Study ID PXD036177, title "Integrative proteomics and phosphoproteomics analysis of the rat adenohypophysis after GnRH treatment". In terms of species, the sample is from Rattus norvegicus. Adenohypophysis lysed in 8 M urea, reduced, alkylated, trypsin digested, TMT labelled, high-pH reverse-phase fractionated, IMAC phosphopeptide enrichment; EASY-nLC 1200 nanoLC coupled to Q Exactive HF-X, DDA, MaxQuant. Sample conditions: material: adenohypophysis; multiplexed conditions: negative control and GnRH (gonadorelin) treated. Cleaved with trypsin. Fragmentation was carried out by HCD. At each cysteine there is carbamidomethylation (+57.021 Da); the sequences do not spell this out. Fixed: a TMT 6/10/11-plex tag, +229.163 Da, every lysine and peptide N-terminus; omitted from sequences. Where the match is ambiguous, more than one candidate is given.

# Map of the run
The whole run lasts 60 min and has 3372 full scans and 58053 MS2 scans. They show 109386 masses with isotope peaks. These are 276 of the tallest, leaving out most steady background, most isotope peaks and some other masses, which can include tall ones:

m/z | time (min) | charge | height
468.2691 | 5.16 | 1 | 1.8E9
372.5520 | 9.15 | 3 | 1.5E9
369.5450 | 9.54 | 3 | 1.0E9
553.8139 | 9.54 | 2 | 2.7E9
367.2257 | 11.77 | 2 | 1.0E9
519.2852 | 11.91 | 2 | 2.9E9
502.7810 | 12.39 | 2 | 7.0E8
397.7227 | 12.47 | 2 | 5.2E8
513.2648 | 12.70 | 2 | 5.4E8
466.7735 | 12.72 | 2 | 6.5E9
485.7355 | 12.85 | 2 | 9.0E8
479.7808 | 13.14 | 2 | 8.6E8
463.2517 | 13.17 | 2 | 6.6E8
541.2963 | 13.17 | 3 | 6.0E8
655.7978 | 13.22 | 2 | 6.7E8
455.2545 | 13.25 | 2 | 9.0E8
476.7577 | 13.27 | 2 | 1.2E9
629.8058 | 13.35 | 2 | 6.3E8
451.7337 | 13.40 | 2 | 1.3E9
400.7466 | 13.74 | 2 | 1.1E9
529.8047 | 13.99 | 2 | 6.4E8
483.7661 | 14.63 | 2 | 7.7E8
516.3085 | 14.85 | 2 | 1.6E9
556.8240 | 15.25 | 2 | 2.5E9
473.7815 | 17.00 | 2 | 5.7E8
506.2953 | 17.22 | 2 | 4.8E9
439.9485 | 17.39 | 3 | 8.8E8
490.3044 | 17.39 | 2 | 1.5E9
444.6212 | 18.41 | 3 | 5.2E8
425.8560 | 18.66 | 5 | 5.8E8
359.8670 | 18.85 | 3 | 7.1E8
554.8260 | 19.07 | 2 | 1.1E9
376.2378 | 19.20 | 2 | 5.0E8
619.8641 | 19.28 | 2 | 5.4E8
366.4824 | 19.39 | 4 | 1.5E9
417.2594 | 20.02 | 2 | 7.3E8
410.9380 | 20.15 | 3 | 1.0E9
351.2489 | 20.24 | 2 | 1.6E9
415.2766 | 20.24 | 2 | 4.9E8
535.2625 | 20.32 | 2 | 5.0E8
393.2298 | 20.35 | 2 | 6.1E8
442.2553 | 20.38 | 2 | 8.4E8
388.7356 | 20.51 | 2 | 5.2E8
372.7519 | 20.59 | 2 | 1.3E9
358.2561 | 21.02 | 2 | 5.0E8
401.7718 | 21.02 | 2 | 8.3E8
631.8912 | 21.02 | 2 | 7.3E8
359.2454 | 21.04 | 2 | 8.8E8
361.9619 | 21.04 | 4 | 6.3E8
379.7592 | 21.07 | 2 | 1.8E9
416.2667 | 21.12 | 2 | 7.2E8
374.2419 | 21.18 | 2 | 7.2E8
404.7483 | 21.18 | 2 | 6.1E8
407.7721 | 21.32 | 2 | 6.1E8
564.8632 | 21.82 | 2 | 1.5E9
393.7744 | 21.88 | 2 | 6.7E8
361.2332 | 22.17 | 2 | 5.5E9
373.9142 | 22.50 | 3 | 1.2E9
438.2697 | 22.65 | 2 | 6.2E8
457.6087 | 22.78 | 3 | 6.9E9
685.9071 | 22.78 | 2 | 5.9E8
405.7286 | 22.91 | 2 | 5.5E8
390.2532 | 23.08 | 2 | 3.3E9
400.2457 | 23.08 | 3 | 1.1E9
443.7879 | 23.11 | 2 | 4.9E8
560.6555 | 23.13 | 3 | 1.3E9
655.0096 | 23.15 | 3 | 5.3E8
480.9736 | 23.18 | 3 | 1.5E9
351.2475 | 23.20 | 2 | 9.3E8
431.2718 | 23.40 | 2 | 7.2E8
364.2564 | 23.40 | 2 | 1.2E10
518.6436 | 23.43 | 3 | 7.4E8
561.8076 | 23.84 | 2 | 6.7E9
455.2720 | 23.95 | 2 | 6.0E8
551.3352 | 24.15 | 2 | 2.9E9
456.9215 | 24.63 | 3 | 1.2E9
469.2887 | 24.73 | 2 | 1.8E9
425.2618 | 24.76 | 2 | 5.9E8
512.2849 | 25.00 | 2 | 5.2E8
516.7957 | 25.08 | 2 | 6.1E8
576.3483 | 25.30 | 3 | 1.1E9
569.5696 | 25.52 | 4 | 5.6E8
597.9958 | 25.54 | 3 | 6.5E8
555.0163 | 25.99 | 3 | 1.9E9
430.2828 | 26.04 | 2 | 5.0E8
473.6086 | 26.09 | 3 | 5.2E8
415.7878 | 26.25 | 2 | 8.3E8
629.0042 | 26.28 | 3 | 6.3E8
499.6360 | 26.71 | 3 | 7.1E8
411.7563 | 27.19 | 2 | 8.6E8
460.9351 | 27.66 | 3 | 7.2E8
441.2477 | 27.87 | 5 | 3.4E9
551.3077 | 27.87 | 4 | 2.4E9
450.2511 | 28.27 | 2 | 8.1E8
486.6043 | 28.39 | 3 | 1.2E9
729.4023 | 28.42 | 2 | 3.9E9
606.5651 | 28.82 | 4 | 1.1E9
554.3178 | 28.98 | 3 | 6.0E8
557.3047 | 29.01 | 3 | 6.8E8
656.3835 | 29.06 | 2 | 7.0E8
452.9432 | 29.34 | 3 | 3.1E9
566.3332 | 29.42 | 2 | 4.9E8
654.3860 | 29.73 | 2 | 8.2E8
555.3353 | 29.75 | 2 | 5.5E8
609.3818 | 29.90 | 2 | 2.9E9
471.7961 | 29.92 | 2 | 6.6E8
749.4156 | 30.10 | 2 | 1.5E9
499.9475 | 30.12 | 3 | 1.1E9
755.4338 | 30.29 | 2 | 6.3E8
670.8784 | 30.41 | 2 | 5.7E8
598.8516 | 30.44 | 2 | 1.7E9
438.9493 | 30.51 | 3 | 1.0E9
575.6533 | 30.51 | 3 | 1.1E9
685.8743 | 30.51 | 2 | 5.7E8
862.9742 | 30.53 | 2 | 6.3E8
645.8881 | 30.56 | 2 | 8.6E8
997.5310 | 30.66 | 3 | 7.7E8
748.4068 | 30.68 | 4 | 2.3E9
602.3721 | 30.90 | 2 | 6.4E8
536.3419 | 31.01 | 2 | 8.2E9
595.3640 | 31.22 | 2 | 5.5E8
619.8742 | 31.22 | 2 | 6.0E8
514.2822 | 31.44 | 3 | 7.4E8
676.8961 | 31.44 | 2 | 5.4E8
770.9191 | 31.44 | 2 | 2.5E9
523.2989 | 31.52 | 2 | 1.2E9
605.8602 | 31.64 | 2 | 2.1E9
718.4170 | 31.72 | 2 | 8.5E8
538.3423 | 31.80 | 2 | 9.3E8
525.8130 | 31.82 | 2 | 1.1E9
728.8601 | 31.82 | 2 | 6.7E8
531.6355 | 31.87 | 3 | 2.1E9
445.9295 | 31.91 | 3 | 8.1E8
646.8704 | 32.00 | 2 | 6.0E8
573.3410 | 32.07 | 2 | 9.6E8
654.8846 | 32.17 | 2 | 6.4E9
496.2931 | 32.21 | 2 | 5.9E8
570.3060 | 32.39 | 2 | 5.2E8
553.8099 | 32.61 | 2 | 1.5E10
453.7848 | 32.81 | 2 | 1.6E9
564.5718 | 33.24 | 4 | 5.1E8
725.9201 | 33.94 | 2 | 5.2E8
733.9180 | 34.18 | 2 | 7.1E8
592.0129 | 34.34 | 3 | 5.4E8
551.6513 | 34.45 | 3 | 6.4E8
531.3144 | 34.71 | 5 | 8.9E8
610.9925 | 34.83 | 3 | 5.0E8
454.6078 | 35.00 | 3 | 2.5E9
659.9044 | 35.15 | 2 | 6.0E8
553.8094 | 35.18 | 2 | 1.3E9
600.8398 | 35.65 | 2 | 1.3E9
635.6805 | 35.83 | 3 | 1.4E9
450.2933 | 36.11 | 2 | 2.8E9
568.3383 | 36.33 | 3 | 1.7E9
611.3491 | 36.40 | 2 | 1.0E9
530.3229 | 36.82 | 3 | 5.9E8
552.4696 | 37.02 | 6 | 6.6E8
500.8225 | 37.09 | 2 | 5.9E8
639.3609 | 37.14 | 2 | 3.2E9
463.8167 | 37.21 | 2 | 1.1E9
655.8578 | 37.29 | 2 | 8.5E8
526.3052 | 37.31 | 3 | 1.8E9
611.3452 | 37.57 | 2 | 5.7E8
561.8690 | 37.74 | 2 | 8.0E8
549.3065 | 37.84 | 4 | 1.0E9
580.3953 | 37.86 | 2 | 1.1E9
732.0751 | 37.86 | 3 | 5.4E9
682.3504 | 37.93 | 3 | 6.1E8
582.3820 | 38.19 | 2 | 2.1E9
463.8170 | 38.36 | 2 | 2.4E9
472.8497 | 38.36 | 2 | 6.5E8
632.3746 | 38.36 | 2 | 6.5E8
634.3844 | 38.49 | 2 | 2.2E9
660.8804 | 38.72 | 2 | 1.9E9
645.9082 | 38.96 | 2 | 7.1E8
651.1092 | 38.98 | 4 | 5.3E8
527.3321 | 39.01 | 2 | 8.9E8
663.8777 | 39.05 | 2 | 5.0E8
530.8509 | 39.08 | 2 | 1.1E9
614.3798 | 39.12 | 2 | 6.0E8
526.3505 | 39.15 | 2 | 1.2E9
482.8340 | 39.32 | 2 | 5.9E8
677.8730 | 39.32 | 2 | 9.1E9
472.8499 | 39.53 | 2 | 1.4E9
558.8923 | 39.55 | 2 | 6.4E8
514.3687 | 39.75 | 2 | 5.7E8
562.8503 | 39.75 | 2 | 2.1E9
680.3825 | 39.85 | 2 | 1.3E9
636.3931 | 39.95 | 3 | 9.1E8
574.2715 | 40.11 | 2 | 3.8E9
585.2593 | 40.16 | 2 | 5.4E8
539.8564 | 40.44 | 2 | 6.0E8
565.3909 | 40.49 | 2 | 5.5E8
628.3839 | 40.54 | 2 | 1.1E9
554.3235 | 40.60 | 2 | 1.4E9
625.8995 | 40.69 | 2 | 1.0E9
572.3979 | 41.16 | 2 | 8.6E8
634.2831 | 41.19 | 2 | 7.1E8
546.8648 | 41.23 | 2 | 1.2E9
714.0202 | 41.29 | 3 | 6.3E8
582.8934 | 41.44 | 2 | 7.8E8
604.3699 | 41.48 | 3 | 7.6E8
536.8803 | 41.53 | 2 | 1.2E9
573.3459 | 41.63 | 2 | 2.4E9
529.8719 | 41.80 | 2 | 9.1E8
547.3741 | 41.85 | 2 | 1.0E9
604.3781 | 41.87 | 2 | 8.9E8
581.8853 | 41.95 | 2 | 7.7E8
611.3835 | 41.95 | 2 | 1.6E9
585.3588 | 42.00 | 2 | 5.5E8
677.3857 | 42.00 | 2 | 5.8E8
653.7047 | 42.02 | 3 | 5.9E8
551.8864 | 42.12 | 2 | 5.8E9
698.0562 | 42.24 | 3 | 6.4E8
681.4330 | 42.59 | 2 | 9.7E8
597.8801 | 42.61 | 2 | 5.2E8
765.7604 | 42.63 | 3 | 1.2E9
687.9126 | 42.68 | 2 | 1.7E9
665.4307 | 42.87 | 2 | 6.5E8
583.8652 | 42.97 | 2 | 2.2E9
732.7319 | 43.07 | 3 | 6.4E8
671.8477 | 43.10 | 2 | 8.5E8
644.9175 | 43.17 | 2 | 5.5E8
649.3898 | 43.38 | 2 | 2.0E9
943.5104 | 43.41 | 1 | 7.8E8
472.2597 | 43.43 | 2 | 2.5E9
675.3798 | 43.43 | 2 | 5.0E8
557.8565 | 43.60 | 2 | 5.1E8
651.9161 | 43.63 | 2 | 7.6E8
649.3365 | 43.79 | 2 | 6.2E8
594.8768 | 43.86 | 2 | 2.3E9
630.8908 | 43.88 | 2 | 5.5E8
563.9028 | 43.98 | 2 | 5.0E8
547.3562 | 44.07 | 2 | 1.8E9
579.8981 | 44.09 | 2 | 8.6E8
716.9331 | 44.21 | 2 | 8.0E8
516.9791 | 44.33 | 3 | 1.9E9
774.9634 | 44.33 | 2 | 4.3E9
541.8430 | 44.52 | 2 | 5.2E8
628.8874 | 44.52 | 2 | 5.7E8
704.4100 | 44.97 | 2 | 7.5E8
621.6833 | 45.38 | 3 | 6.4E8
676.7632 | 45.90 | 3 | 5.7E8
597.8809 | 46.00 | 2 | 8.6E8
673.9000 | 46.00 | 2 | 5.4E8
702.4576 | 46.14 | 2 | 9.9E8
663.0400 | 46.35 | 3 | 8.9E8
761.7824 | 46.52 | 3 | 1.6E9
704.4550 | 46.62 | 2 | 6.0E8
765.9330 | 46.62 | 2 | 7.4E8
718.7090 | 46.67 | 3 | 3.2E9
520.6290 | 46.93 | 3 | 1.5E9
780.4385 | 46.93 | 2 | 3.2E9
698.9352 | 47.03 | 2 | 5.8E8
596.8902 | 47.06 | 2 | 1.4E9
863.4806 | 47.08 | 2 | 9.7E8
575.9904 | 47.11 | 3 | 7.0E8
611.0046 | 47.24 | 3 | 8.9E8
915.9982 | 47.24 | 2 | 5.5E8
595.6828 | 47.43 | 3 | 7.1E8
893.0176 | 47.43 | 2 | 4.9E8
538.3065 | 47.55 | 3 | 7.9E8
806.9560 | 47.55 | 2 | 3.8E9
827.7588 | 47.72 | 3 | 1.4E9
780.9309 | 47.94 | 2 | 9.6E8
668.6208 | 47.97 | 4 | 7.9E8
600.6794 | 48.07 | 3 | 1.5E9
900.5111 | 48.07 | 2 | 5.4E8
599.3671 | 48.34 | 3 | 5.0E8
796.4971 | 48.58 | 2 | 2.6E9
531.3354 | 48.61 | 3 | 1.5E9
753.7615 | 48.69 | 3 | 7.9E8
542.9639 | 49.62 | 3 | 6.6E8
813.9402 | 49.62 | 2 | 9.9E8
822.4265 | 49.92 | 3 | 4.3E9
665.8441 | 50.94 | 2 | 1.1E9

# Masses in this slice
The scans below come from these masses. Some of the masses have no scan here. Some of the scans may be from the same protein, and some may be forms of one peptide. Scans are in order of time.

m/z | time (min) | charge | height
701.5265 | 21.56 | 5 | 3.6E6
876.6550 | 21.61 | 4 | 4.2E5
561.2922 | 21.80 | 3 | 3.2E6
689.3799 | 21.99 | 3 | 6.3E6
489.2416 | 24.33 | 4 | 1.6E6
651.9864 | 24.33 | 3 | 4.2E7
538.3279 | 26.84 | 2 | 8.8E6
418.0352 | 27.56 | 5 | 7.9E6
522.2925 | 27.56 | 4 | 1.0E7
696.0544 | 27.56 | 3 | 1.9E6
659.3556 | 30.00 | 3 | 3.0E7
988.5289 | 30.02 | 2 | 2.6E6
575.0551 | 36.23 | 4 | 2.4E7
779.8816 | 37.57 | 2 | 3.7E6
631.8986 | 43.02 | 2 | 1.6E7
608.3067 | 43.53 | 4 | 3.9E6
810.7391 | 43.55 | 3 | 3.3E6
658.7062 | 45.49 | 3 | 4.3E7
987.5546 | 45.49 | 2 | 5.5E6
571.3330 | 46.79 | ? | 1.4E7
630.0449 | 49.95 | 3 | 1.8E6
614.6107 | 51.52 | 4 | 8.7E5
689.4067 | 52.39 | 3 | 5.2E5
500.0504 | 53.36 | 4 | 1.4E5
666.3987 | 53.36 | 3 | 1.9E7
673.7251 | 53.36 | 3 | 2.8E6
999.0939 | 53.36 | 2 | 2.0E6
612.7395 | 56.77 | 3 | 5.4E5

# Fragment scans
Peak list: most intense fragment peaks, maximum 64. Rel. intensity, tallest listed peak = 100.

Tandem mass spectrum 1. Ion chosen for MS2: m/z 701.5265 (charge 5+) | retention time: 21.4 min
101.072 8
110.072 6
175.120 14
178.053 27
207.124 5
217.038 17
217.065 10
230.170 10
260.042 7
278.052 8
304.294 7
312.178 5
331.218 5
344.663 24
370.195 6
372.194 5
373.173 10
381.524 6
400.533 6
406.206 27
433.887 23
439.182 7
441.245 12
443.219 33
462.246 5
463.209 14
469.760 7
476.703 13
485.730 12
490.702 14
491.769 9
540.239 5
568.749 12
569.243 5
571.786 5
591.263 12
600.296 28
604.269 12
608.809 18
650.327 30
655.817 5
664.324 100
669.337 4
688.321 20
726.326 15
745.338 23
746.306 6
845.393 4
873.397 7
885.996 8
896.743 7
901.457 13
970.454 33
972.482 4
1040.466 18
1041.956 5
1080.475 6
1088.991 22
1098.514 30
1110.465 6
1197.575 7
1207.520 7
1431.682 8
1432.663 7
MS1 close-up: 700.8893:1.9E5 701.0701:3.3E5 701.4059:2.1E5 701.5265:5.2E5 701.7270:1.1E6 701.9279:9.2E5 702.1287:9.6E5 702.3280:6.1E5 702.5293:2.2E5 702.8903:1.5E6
Peptide call: RAEASHTCGQPPEDFCPHVGAPGAGPQCQR, 99%
Source protein: Laminin subunit gamma 3 (Lamc3, A0ABK0LIN4)
Ion assignments:
imm. Q 101.07
imm. H 110.07
y(1) 175.12
tag ion 230.17
y(5)++ 344.66
y(6)++ 373.17
b(8)+++ 381.52
b(9)+++ 400.53
int PPED 439.18
b(6)++ 441.25
b(10)+++ 443.22
int PHVGA 462.25
y(3) 463.21
y(9)++ 485.73
b(7)++ 491.77
b(8)++ 571.79
y(4) 591.26
b(9)++ 600.30
b(10)-NH3++ 655.82
b(10)++ 664.32
y(5) 688.32
y(20)+++ 726.33
y(6) 745.34
b(21)+++ 845.39
y(8) 873.40
b(23)+++ 896.74
y(9) 970.45
y(19)++ 1040.47
y(20)-NH3++ 1080.48
y(20)++ 1088.99
y(11) 1098.51
y(12) 1197.58
y(14) 1431.68

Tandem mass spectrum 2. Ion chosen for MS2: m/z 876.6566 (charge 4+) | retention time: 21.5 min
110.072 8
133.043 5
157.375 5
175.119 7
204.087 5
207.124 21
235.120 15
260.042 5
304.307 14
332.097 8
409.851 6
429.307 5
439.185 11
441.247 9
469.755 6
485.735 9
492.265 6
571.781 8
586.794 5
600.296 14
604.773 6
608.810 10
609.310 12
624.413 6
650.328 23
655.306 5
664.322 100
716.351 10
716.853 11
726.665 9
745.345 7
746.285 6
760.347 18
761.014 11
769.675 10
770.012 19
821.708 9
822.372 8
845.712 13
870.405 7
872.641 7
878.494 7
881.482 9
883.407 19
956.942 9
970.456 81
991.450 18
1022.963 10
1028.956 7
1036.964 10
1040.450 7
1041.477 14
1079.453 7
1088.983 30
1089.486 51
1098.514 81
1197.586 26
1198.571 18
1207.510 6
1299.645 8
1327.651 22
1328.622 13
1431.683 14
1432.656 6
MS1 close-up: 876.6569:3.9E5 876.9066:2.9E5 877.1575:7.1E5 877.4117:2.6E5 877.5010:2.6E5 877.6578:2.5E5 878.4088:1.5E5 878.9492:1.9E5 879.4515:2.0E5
The same neutral mass as scan 1, in a different charge state and at about the same time. The peaks in common include that scan's y(6), y(9), y(9)++, y(11), y(12), y(14), y(19)++ and y(20)++.
Peptide call: RAEASHTCGQPPEDFCPHVGAPGAGPQCQR, 90%
Source protein: Laminin subunit gamma 3 (Lamc3, A0ABK0LIN4)
Ion assignments:
imm. H 110.07
imm. C(cam) 133.04
y(1) 175.12
int PH-CO 207.12
int PH 235.12
a(2) 429.31
int PPED 439.19
b(6)++ 441.25
y(9)++ 485.74
b(8)++ 571.78
b(9)++ 600.30
b(10)-H2O++ 655.31
b(10)++ 664.32
y(14)++ 716.35
y(14)++ M+1 716.85
y(6) 745.35
int PPEDFC 746.29
b(18)+++ 769.68
b(18)+++ M+1 770.01
b(20)+++ 821.71
b(6) 881.48
b(14)++ 883.41
b(15)++ 956.94
y(9) 970.46
b(16)++ 1036.96
y(19)++ 1040.45
y(10) 1041.48
y(20)++ 1088.98
y(20)++ M+1 1089.49
y(11) 1098.51
y(12) 1197.59
a(10) 1299.65
b(10) 1327.65
y(14) 1431.68

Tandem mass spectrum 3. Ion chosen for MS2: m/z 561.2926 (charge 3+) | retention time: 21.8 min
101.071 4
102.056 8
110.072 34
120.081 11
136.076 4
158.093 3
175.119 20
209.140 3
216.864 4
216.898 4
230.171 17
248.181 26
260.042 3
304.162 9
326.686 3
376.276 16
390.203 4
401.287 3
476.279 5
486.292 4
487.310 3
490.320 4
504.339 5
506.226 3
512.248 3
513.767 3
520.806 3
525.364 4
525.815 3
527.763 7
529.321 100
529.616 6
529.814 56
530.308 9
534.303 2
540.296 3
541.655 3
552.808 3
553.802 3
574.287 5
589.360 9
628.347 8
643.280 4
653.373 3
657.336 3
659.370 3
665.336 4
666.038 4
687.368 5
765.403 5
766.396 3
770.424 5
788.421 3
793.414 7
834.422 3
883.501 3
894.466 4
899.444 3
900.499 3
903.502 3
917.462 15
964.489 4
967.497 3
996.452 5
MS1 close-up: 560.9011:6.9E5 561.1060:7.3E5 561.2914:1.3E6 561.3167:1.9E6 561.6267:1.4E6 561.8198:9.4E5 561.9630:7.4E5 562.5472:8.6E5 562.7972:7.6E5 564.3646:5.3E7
Peptide call: CPSITEHVPQER, 99%
Source protein: Terpene cyclase/mutase family member (Lss, A6JKC8)
Ion assignments:
imm. Q 101.07
imm. E 102.06
imm. H 110.07
y(1)-NH3 158.09
y(1) 175.12
tag ion 230.17
y(2) 304.16
b(1) 390.20
y(4)-NH3 512.25
b(7)++ 527.76
b(3) 574.29
y(5) 628.35
b(4) 687.37
y(6) 765.40
b(5) 788.42
b(6)-H2O 899.44
b(6) 917.46

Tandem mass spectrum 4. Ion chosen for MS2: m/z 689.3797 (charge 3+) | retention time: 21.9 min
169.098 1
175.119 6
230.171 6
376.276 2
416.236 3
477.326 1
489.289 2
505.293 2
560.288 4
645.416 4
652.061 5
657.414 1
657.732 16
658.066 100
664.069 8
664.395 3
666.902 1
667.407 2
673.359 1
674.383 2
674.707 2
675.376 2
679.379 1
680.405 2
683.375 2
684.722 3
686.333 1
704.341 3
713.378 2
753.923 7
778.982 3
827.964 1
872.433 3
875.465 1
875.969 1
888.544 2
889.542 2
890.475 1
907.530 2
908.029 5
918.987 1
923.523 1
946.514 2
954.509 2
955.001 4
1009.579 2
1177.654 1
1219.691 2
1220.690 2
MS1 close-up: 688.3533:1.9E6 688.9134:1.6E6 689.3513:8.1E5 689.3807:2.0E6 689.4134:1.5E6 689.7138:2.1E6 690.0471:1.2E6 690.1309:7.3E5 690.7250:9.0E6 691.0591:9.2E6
Peptide call: SQDGSPAPAPVRPSTTLR, 90%
Source protein: Cullin-9 (Cul9, A0A0G2K652)
Ion assignments:
y(1) 175.12
tag ion 230.17
y(9)-NH3++ 505.29
b(3) 560.29
y(6) 674.38
p-H2O+++ 683.38
b(5)-H2O 686.33
b(5) 704.34
y(15)++ 753.92
b(7) 872.43
y(17)++ 875.47
y(17)++ M+1 875.97
b(17)++ 946.51
y(9)-NH3 1009.58

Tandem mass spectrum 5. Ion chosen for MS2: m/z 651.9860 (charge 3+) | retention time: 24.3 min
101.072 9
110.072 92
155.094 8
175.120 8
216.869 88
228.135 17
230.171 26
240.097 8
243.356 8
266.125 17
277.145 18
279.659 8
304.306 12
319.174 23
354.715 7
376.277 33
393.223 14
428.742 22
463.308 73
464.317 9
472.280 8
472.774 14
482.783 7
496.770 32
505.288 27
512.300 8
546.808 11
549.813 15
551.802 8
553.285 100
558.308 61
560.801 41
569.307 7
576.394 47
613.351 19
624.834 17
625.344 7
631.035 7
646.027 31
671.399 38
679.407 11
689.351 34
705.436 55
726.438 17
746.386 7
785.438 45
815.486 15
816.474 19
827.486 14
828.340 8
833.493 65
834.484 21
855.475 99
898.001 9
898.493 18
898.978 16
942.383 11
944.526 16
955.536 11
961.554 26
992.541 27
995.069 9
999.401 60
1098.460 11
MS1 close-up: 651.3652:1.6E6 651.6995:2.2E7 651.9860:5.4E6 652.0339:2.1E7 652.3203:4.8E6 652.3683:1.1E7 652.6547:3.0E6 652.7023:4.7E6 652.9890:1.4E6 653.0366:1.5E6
Peptide call: NVDLNAVGNCDPHSGR, 99%
Source protein: Laminin subunit gamma 3 (Lamc3, A0ABK0LIN4)
Ion assignments:
imm. H 110.07
y(1) 175.12
int AVG 228.14
tag ion 230.17
y(5)++ 277.15
y(3) 319.17
y(5) 553.29
b(3) 558.31
b(4) 671.40
b(5) 785.44
y(7) 828.34
y(8) 942.38
b(7) 955.54
y(9) 999.40
y(10) 1098.46
Probably co-isolated: GPGATLEHQQEISK, charge 3, m/z 651.70; its peaks: y(1) 376.28, y(2) 463.31, b(4) 512.30, y(3) 576.39, b(5) 613.35, y(4) 705.44, b(6) 726.44, y(5) 833.49, b(7) 855.48, y(6) 961.55, b(8) 992.54

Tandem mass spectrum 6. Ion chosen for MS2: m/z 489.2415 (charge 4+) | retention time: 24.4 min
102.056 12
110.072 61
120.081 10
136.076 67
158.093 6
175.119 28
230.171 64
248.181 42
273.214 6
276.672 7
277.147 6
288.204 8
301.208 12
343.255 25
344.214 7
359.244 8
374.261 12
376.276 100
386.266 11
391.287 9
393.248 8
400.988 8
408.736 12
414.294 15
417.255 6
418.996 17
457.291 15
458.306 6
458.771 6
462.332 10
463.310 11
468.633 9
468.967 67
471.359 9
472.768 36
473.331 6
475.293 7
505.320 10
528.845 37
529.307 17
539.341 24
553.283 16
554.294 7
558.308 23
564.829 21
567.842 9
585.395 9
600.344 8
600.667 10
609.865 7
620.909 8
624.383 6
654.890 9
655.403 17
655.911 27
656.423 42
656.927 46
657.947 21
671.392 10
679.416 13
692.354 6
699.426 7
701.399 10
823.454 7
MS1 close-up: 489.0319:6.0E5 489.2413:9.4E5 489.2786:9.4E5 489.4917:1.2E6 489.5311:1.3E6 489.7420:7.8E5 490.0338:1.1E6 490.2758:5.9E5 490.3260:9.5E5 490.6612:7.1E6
The same neutral mass as scan 5, at another charge and at about the same time. The peaks in common include that scan's b(3), b(4), y(1), y(5) and y(5)++.
Peptide call: NVDLNAVGNCDPHSGR, 90%
Source protein: Laminin subunit gamma 3 (Lamc3, A0ABK0LIN4)
Ion assignments:
imm. H 110.07
y(1)-NH3 158.09
y(1) 175.12
tag ion 230.17
y(5)++ 277.15
b(1) 344.21
y(5) 553.28
b(3) 558.31
b(4) 671.39

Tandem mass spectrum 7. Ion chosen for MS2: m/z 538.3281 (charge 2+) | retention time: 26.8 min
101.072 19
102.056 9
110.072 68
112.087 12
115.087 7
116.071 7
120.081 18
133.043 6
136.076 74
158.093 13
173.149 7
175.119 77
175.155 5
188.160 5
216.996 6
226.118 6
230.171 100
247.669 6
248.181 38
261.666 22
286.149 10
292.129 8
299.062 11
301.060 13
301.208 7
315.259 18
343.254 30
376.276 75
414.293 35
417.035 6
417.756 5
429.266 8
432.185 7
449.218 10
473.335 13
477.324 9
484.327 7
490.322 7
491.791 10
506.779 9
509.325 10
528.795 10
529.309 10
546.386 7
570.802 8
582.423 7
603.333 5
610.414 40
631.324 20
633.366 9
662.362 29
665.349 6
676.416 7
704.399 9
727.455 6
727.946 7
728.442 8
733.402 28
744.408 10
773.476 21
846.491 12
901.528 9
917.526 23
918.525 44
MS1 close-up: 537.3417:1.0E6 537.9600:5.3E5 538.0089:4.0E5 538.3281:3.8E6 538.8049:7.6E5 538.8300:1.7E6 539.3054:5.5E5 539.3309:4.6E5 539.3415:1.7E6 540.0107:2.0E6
Peptide call: LAPVYQR, 90%
Source protein: Transforming growth factor-beta-induced protein ig-h3 (Tgfbi, D4A8G5)
Ion assignments:
imm. Q 101.07
imm. R-NH3 112.09
imm. Y 136.08
y(1)-NH3 158.09
y(1) 175.12
tag ion 230.17
y(2)-NH3 286.15
a(1) 315.26
b(1) 343.25
b(2) 414.29
y(3)-NH3 449.22
b(4) 610.41
y(5) 662.36
y(6) 733.40
b(5) 773.48
b(6) 901.53

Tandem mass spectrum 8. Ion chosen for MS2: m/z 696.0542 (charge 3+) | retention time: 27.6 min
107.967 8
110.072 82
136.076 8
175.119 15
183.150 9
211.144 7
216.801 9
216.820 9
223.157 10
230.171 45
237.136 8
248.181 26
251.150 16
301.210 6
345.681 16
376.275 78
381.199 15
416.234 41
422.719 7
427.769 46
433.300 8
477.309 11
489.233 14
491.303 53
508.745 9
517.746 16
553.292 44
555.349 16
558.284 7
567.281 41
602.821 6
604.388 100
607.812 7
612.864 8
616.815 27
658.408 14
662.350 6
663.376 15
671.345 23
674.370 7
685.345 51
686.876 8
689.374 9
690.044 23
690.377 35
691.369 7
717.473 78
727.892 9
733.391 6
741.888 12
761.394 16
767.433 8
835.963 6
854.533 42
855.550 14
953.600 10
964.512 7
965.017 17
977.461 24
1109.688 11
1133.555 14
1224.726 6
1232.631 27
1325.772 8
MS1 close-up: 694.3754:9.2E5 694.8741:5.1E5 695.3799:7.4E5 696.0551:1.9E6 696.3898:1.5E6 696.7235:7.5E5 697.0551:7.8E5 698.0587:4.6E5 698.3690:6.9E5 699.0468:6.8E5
Peptide call: ADHHATN(deam)GVVHLIDK, 99%
Source protein: Transforming growth factor-beta-induced protein ig-h3 (Tgfbi, D4A8G5)
Ion assignments:
imm. H 110.07
int HL-CO 223.16
tag ion 230.17
int VH 237.14
int HL 251.15
b(1) 301.21
b(4)++ 345.68
y(1) 376.28
b(5)++ 381.20
b(2) 416.23
b(6)-H2O++ 422.72
y(5)++ 427.77
y(6)++ 477.31
b(7)++ 489.23
y(2) 491.30
b(8)-H2O++ 508.75
b(8)++ 517.75
b(3) 553.29
y(8)++ 555.35
b(9)-H2O++ 558.28
b(9)++ 567.28
y(3) 604.39
b(10)-H2O++ 607.81
y(9)++ 612.86
b(10)++ 616.82
y(10)++ 663.38
b(11)++ 685.35
p-H2O+++ 690.04
p-NH3+++ 690.38
y(4) 717.47
a(5) 733.39
b(12)++ 741.89
b(5) 761.39
y(12)++ 767.43
y(13)++ 835.96
y(5) 854.53
y(6) 953.60
b(7) 977.46
y(8) 1109.69
b(9) 1133.56
y(9) 1224.73
b(10) 1232.63
y(10) 1325.77

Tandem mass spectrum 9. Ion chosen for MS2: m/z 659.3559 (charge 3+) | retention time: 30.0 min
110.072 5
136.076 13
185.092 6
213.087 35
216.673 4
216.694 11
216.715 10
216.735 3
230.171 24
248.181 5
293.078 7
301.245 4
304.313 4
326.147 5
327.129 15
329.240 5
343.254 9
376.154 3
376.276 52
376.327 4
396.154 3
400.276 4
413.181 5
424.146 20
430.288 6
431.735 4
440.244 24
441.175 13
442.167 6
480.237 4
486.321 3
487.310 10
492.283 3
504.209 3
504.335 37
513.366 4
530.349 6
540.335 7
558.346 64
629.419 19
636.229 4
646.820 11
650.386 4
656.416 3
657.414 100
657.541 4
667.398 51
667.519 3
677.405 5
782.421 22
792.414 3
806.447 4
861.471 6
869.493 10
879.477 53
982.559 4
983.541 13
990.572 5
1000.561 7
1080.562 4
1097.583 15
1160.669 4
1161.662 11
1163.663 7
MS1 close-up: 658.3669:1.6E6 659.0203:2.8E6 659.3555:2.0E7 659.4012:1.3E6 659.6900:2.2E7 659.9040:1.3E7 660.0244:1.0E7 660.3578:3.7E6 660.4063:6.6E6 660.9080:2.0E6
Peptide call: LSQVPDNNPDYQK, 99%
Source protein: Terpene cyclase/mutase family member (Lss, A6JKC8)
Ion assignments:
imm. Y 136.08
int PD-CO 185.09
int PD 213.09
tag ion 230.17
int NNP 326.15
int PDN 327.13
b(1) 343.25
y(1) 376.28
b(2) 430.29
y(5)++ 440.24
int PDNN 441.18
y(2)-H2O 486.32
y(2)-NH3 487.31
int PDYQ 504.21
y(2) 504.34
a(3) 530.35
b(3)-H2O 540.34
b(3) 558.35
a(4) 629.42
b(4) 657.41
y(3) 667.40
y(4) 782.42
y(5)-H2O 861.47
b(6) 869.49
y(5) 879.48
b(7) 983.54
b(8)-NH3 1080.56
b(8) 1097.58

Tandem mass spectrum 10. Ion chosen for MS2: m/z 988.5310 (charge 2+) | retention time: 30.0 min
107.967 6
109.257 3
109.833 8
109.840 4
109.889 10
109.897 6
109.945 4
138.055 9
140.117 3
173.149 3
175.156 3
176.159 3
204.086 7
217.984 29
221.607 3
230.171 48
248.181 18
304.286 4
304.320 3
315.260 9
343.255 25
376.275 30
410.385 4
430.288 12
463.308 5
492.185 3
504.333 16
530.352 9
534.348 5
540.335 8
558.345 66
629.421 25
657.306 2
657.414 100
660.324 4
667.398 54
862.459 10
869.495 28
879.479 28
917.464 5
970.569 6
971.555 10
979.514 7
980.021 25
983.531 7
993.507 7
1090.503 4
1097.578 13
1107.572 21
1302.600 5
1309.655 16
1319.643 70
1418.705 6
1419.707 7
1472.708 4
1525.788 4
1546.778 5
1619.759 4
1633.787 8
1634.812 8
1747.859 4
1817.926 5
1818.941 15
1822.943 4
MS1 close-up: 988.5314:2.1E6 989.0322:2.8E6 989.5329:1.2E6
The same neutral mass as scan 9, at another charge and at about the same time. Shared peaks include scan 9's b(4), b(6), b(7), b(8), y(1), y(2), y(3) and y(5).
Peptide call: LSQVPDNNPDYQK, 99%
Source protein: Terpene cyclase/mutase family member (Lss, A6JKC8)
Ion assignments:
tag ion 230.17
a(1) 315.26
b(1) 343.26
y(1) 376.28
b(2) 430.29
y(2) 504.33
a(3) 530.35
b(3)-H2O 540.34
b(3) 558.35
a(4) 629.42
b(4) 657.41
y(9)++ 660.32
y(3) 667.40
y(5)-NH3 862.46
b(6) 869.50
y(5) 879.48
p-H2O++ 979.51
p-NH3++ 980.02
b(7) 983.53
y(6) 993.51
b(8) 1097.58
y(7) 1107.57
y(9)-NH3 1302.60
b(10) 1309.66
y(9) 1319.64
y(10) 1418.71
y(10) M+1 1419.71
b(11) 1472.71
y(11) 1546.78
y(12) 1633.79

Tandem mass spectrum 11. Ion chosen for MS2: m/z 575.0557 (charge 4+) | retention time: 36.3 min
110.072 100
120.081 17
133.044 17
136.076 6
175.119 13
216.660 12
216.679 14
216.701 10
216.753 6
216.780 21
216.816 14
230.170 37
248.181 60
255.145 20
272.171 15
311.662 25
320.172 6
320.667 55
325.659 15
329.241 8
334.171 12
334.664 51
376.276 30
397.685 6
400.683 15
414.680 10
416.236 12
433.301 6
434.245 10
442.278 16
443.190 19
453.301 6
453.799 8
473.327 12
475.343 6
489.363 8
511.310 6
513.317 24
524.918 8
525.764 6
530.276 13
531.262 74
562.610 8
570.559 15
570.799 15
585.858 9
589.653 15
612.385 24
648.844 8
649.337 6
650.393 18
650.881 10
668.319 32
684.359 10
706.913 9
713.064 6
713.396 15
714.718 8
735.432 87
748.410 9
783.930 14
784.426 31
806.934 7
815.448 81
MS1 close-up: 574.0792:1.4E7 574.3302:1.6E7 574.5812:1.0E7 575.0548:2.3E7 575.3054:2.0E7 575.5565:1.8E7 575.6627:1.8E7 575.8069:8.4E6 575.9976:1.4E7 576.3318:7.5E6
Peptide call: no reliable match

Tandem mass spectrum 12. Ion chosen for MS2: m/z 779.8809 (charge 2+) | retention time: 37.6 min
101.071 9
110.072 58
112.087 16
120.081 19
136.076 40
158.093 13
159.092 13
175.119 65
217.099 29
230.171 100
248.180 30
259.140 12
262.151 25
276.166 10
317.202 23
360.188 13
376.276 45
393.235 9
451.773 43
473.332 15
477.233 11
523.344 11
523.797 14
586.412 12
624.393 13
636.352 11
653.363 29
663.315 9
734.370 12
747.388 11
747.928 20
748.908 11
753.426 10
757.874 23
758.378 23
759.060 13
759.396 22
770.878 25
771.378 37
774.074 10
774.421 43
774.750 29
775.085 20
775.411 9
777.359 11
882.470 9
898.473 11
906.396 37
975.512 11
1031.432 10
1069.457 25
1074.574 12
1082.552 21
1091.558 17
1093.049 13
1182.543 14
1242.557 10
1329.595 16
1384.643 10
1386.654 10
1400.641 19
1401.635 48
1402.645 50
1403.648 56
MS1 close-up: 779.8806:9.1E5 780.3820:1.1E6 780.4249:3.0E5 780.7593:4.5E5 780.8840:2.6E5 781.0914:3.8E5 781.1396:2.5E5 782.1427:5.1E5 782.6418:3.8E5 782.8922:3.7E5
Peptide call: SCWNEYLTTR, 99%
Source protein: Cullin-9 (Cul9, A0A0G2K652)
Ion assignments:
imm. R-NH3 112.09
imm. Y 136.08
y(1)-NH3 158.09
imm. W 159.09
y(1) 175.12
tag ion 230.17
y(2)-NH3 259.14
y(2) 276.17
b(1) 317.20
y(3)-NH3 360.19
b(2) 477.23
y(5) 653.36
b(3) 663.32
p-H2O++ 770.88
p-H2O++ M+1 771.38
b(4) 777.36
b(5) 906.40
b(6) 1069.46
b(7) 1182.54
y(9) 1242.56
b(9) 1384.64

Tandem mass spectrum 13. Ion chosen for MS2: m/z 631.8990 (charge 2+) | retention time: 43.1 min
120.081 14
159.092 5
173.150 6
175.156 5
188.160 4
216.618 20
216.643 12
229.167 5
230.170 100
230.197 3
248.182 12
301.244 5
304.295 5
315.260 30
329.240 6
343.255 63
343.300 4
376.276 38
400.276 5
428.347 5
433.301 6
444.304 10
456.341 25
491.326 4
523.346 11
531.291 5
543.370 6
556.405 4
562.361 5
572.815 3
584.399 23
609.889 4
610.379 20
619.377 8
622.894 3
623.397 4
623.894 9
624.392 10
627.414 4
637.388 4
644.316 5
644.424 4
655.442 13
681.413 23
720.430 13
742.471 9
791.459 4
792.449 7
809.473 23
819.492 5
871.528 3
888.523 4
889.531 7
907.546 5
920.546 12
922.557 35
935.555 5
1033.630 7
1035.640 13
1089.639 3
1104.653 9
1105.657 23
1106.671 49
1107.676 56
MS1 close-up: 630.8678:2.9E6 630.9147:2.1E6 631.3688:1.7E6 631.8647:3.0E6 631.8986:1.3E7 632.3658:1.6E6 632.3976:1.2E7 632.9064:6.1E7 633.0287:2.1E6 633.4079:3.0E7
Peptide call: LTVTGWK, 99%
Source protein: Laminin subunit gamma 3 (Lamc3, A0ABK0LIN4)
Ion assignments:
imm. W 159.09
tag ion 230.17
a(1) 315.26
b(1) 343.26
y(1) 376.28
b(2) 444.30
b(3) 543.37
y(2) 562.36
y(3) 619.38
p-H2O++ 622.89
p-H2O++ M+1 623.40
b(4) 644.42
y(4) 720.43
y(5) 819.49
y(6) 920.55

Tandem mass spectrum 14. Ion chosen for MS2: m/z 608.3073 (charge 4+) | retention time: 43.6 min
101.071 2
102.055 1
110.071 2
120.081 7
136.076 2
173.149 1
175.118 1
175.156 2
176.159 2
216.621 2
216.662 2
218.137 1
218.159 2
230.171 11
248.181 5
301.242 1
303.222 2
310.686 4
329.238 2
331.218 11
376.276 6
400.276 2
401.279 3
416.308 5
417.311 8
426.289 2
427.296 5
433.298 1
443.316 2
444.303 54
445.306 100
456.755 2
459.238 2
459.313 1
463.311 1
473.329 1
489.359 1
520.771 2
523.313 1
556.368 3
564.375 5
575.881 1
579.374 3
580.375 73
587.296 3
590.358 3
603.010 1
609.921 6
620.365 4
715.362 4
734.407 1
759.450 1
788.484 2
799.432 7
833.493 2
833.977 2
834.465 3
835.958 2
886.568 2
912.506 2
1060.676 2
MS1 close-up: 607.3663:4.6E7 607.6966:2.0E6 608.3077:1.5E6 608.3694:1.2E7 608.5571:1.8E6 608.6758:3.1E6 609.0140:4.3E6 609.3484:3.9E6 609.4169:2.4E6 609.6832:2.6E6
Peptide call: DGGQQFSEEFQTLNPM(ox)K, 90%
Source protein: Maleylacetoacetate isomerase (Gstz1, P57113)
Ion assignments:
imm. Q 101.07
imm. E 102.06
imm. F 120.08
tag ion 230.17
y(3)++ 310.69
y(1) 376.28
b(3) 459.24
y(2)-CH4SO 459.31
y(2) 523.31
y(3)-CH4SO 556.37
b(4) 587.30
y(3) 620.37
b(5) 715.36
y(4) 734.41

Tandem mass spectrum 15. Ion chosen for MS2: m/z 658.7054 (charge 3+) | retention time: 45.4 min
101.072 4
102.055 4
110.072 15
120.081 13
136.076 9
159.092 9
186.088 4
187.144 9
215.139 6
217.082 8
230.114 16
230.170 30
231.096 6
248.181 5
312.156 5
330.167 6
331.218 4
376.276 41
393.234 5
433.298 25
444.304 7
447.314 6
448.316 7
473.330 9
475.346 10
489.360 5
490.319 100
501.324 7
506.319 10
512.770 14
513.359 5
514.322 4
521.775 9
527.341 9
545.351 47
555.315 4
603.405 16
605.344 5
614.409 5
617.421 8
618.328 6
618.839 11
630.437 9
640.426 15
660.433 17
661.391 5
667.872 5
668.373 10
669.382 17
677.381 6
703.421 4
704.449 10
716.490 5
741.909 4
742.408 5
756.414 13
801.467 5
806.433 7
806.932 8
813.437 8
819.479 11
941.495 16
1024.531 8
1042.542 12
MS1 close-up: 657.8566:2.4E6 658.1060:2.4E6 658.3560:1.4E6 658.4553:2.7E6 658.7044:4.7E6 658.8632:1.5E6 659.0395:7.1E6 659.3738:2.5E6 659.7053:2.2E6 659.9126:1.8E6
Peptide call: YLYSGQTLDTLGGK, 99%
Source protein: Transforming growth factor-beta-induced protein ig-h3 (Tgfbi, D4A8G5)
Ion assignments:
imm. Q 101.07
imm. Y 136.08
int GQ 186.09
int TL-CO 187.14
int TL 215.14
int DT 217.08
int QT 230.11
tag ion 230.17
int TLD-H2O 312.16
int TLD 330.17
y(1) 376.28
b(1) 393.23
y(2) 433.30
y(3) 490.32
b(2) 506.32
y(4) 603.41
b(3) 669.38
y(5) 704.45
b(4) 756.41
y(6)-H2O 801.47
b(5) 813.44
y(6) 819.48
b(6) 941.50
b(7)-H2O 1024.53
b(7) 1042.54

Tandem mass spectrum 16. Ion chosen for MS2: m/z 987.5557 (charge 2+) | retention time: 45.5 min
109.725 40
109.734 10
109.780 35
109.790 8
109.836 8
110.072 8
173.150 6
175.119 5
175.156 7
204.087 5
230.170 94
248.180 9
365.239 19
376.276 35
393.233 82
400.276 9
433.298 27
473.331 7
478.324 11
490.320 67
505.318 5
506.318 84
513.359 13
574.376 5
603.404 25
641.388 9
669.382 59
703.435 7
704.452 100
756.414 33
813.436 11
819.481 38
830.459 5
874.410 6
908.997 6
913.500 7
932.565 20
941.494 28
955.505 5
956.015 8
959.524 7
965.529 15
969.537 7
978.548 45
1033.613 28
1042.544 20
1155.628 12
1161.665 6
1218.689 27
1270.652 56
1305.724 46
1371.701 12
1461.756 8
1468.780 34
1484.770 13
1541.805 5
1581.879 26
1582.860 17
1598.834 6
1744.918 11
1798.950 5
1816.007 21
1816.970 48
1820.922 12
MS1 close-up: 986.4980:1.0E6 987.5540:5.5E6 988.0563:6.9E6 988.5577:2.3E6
The same neutral mass as scan 15, at another charge and at about the same time. The peaks in common include scan 15's b(6), b(7), y(1), y(2), y(3), y(4), y(5) and y(6).
Peptide call: YLYSGQTLDTLGGK, 99%
Source protein: Transforming growth factor-beta-induced protein ig-h3 (Tgfbi, D4A8G5)
Ion assignments:
tag ion 230.17
a(1) 365.24
y(1) 376.28
b(1) 393.23
y(2) 433.30
a(2) 478.32
y(3) 490.32
b(2) 506.32
y(4) 603.40
a(3) 641.39
b(3) 669.38
y(5) 704.45
b(4) 756.41
b(5) 813.44
y(6) 819.48
a(6) 913.50
y(7) 932.57
b(6) 941.49
p-H2O++ 978.55
y(8) 1033.61
b(7) 1042.54
b(8) 1155.63
y(9) 1161.67
y(10) 1218.69
b(9) 1270.65
y(11) 1305.72
b(10) 1371.70
y(12) 1468.78
b(12) 1541.81
y(13) 1581.88
b(13) 1598.83

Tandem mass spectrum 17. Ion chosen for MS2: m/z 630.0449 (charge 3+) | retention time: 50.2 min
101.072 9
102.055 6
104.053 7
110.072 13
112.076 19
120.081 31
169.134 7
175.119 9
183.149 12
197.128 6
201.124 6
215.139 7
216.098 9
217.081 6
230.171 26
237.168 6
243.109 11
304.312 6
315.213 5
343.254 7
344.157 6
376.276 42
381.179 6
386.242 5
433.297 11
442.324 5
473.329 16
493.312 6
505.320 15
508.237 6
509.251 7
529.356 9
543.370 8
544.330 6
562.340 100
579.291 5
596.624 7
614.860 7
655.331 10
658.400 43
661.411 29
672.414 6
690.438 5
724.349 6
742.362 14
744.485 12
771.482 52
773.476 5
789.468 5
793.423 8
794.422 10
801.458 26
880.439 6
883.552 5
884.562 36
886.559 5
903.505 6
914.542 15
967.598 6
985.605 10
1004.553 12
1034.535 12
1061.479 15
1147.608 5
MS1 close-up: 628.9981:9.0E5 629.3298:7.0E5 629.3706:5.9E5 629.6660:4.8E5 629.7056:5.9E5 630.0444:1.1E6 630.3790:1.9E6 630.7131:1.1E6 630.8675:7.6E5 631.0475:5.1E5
Peptide call: TLVDLLTNQVGEK, 98%
Source protein: Cullin-9 (Cul9, A0A0G2K652)
Ion assignments:
imm. Q 101.07
imm. E 102.06
int LT-H2O 197.13
int LT 215.14
int TN 216.10
tag ion 230.17
int NQ 243.11
int TNQ 344.16
y(1) 376.28
y(2) 505.32
b(3) 543.37
y(3)-H2O 544.33
y(3) 562.34
b(4) 658.40
y(4) 661.41
b(5) 771.48
y(5) 789.47
b(6) 884.56
y(6) 903.51
b(7)-H2O 967.60
b(7) 985.61
y(7) 1004.55

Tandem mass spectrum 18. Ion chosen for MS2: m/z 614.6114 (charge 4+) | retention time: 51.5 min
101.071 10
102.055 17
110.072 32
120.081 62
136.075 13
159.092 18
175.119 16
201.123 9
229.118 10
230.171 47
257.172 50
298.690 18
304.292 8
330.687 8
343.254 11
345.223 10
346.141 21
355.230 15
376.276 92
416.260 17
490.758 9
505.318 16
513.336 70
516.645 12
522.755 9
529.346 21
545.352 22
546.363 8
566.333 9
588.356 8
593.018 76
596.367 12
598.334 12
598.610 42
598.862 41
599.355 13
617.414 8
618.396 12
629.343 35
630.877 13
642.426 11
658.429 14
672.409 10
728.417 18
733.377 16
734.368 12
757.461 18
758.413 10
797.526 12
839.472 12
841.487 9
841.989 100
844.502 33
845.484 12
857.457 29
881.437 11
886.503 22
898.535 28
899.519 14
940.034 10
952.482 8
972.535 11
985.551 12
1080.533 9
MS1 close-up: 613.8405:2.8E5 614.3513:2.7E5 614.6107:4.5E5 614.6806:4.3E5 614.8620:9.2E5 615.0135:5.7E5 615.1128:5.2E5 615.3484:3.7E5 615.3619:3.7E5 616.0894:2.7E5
Peptide call: LTTLADLFRPPIDLM(ox)HK, 99%
Source protein: UBX domain-containing protein 7 (Ubxn7, A6IRS3)
Ion assignments:
imm. H 110.07
imm. F 120.08
tag ion 230.17
y(2)++ 257.17
y(3)-CH4SO++ 298.69
y(3)++ 330.69
b(1) 343.25
y(1) 376.28
y(2) 513.34
b(3) 545.35
y(8)++ 598.33
p-CH4SO++++ 598.61
p-CH4SO++++ M+1 598.86
b(9)++ 630.88
b(4) 658.43
b(13)++ 841.99
b(6) 844.50
b(14)++ 898.54

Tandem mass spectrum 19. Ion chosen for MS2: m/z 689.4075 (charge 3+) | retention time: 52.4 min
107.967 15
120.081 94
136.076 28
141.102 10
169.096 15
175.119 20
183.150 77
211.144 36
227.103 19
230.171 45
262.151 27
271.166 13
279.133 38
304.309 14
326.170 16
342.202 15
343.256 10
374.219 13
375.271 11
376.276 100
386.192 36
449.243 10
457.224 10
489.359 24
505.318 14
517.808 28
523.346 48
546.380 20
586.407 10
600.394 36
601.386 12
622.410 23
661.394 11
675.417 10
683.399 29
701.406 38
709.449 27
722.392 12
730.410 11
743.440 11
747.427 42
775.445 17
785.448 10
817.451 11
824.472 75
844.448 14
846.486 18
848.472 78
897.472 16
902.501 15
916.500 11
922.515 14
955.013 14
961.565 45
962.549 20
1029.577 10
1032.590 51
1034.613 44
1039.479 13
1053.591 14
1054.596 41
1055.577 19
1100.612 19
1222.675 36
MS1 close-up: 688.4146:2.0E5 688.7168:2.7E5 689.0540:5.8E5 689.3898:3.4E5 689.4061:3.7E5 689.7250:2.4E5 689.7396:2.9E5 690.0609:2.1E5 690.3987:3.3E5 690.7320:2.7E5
Peptide call: EQLTFLAPLN(deam)SVFK, 99%
Source protein: Transforming growth factor-beta-induced protein ig-h3 (Tgfbi, D4A8G5)
Ion assignments:
imm. F 120.08
int AP-CO 141.10
int AP 169.10
int PL-CO 183.15
int PL 211.14
tag ion 230.17
int PLN(deam) 326.17
y(1) 376.28
y(7)++ 517.81
y(2) 523.35
y(3) 622.41
y(10)++ 683.40
b(4) 701.41
y(4) 709.45
y(5) 824.47
b(5) 848.47
b(6) 961.57
b(7) 1032.59
y(7) 1034.61

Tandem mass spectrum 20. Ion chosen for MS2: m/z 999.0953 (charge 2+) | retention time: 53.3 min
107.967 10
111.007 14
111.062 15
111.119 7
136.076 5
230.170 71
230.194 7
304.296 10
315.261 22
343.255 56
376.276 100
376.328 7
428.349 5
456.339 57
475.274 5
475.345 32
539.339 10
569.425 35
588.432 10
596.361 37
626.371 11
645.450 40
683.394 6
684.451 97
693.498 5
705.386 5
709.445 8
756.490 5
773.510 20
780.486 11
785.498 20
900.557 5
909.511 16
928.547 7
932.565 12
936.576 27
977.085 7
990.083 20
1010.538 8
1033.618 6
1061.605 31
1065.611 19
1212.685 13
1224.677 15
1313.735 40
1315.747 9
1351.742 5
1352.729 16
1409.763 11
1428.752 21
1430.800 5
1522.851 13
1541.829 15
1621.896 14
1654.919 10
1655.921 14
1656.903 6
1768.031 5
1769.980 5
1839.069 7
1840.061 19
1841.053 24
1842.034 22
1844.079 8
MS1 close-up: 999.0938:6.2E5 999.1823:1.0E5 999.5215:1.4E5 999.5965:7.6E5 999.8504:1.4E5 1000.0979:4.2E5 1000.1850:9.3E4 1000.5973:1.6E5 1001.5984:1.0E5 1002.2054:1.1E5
Peptide call: LLLDTFEYQGLVK, 99%
Source protein: Centromere protein V (Cenpv, D4A9A3)
Ion assignments:
imm. Y 136.08
tag ion 230.17
a(1) 315.26
b(1) 343.26
y(1) 376.28
a(2) 428.35
b(2) 456.34
y(2) 475.35
b(3) 569.43
y(3) 588.43
y(4) 645.45
b(4) 684.45
y(5)-NH3 756.49
y(5) 773.51
b(5) 785.50
b(6) 932.57
y(6) 936.58
p-H2O++ 990.08
a(7) 1033.62
b(7) 1061.61
y(7) 1065.61
y(8) 1212.69
b(8) 1224.68
y(9) 1313.74
b(9) 1352.73
b(10) 1409.76
y(10) 1428.75
b(11) 1522.85
y(11) 1541.83
b(12) 1621.90
y(12) 1654.92
y(12) M+1 1655.92

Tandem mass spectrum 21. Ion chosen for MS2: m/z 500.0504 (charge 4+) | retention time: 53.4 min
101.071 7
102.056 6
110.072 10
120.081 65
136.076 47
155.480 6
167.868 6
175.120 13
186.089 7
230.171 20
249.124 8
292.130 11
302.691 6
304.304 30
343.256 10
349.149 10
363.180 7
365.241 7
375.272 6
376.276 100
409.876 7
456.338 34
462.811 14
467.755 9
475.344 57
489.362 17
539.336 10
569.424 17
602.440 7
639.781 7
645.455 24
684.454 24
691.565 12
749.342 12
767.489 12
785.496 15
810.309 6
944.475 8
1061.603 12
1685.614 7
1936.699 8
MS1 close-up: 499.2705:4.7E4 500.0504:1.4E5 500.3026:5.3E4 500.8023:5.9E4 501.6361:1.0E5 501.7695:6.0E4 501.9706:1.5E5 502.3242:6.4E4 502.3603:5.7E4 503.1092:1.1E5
Same neutral mass as scan 20, in a different charge state and at about the same time. The peaks in common include that scan's b(2), b(3), b(4), b(5), b(7), y(1), y(2) and y(4).
Peptide call: LLLDTFEYQGLVK, 99%
Source protein: Centromere protein V (Cenpv, D4A9A3)
Ion assignments:
imm. Q 101.07
imm. E 102.06
imm. F 120.08
imm. Y 136.08
int QG 186.09
tag ion 230.17
int TF 249.12
int YQ 292.13
b(1) 343.26
int YQG 349.15
y(1) 376.28
b(2) 456.34
y(2) 475.34
b(3) 569.42
y(4) 645.46
b(4) 684.45
b(5)-H2O 767.49
b(5) 785.50
b(7) 1061.60

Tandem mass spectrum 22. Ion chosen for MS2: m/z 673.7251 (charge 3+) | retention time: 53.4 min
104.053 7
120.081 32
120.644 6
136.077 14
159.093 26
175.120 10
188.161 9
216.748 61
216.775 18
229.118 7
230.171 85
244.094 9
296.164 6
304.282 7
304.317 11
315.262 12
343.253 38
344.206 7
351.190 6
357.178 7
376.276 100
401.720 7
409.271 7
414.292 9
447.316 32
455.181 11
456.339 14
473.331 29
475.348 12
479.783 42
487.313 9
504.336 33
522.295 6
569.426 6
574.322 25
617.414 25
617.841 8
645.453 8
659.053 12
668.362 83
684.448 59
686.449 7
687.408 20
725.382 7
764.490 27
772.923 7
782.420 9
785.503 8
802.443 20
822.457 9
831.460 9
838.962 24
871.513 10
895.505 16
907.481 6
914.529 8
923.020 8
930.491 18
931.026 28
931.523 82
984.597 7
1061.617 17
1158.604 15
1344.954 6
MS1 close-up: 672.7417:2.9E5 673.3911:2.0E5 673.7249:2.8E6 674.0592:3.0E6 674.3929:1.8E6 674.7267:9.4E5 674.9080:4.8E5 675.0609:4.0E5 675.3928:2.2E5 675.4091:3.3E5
Peptide call: unknown

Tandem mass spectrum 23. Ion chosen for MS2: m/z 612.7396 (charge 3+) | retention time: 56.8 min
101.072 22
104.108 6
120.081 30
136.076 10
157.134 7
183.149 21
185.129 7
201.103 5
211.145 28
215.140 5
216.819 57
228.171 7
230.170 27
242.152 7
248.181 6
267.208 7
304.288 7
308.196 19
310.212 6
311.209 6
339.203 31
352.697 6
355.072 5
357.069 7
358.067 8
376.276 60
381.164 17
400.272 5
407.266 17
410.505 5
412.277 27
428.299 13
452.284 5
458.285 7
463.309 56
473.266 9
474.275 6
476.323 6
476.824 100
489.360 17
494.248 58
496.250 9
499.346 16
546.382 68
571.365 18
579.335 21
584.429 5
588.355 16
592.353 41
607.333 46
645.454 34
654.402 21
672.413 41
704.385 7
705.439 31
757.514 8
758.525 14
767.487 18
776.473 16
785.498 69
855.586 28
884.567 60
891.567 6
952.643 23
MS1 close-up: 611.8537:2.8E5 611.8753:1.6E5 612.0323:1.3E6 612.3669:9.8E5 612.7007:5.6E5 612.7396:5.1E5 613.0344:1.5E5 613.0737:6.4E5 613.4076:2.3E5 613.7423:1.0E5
Peptide call: DLLTLVPPLVGLK, 99%
Source protein: Solute carrier family 41 member 3 (Slc41a3, Q3SWT5)
Ion assignments:
int PL-CO 183.15
int PL 211.15
int LT 215.14
tag ion 230.17
int PPL 308.20
int LVP 310.21
y(1) 376.28
int LVPP 407.27
y(6)++ 428.30
b(2) 458.29
y(7)++ 476.82
y(2) 489.36
y(3) 546.38
b(3) 571.37
y(4) 645.45
b(4)-H2O 654.40
b(4) 672.41
b(5)-H2O 767.49
b(5) 785.50
y(6) 855.59
b(6) 884.57
y(7) 952.64

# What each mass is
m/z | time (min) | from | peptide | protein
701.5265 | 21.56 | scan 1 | RAEASHTCGQPPEDFCPHVGAPGAGPQCQR | Lamc3
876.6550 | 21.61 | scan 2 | RAEASHTCGQPPEDFCPHVGAPGAGPQCQR | Lamc3
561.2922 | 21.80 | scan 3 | CPSITEHVPQER | Lss
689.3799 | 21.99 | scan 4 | SQDGSPAPAPVRPSTTLR | Cul9
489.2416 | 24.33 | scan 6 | NVDLNAVGNCDPHSGR | Lamc3
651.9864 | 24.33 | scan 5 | NVDLNAVGNCDPHSGR | Lamc3
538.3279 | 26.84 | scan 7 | LAPVYQR | Tgfbi
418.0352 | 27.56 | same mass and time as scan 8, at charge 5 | ADHHATN(deam)GVVHLIDK | Tgfbi
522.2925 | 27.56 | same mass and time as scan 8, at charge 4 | ADHHATN(deam)GVVHLIDK | Tgfbi
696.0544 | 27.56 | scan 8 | ADHHATN(deam)GVVHLIDK | Tgfbi
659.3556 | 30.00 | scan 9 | LSQVPDNNPDYQK | Lss
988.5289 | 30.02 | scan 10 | LSQVPDNNPDYQK | Lss
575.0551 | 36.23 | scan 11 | unassigned | -
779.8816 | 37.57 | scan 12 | SCWNEYLTTR | Cul9
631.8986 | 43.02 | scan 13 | LTVTGWK | Lamc3
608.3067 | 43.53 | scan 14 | DGGQQFSEEFQTLNPM(ox)K | Gstz1
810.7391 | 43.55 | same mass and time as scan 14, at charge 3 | DGGQQFSEEFQTLNPM(ox)K | Gstz1
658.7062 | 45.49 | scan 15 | YLYSGQTLDTLGGK | Tgfbi
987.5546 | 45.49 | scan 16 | YLYSGQTLDTLGGK | Tgfbi
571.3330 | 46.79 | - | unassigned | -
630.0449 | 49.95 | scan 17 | TLVDLLTNQVGEK | Cul9
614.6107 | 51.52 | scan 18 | LTTLADLFRPPIDLM(ox)HK | Ubxn7
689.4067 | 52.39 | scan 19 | EQLTFLAPLN(deam)SVFK | Tgfbi
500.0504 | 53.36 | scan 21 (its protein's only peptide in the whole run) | LLLDTFEYQGLVK | Cenpv (rests on one peptide)
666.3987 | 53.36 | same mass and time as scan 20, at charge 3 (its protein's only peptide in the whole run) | LLLDTFEYQGLVK | Cenpv (rests on one peptide)
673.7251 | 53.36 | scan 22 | unassigned | -
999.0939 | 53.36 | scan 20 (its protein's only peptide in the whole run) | LLLDTFEYQGLVK | Cenpv (rests on one peptide)
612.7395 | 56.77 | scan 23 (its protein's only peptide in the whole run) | DLLTLVPPLVGLK | Slc41a3 (rests on one peptide)

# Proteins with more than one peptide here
- Scans 1, 2, 5, 6 and 13: 3 peptides of Laminin subunit gamma 3 (Lamc3, A0ABK0LIN4). These scans cover residues 107-136, 465-471 and 878-893 of its 1637 residues.
- Scans 3, 9 and 10: 2 peptides of Terpene cyclase/mutase family member (Lss, A6JKC8). These scans cover residues 421-433 and 472-483 of its 733 residues.
- Scans 4, 12 and 17: 3 peptides of Cullin-9 (Cul9, A0A0G2K652). These scans cover residues 725-737, 1445-1462 and 2116-2125 of its 2541 residues.
- Scans 7, 8, 15, 16 and 19: 4 peptides of Transforming growth factor-beta-induced protein ig-h3 (Tgfbi, D4A8G5). These scans cover residues 220-234, 408-421, 448-461 and 670-676 of its 685 residues.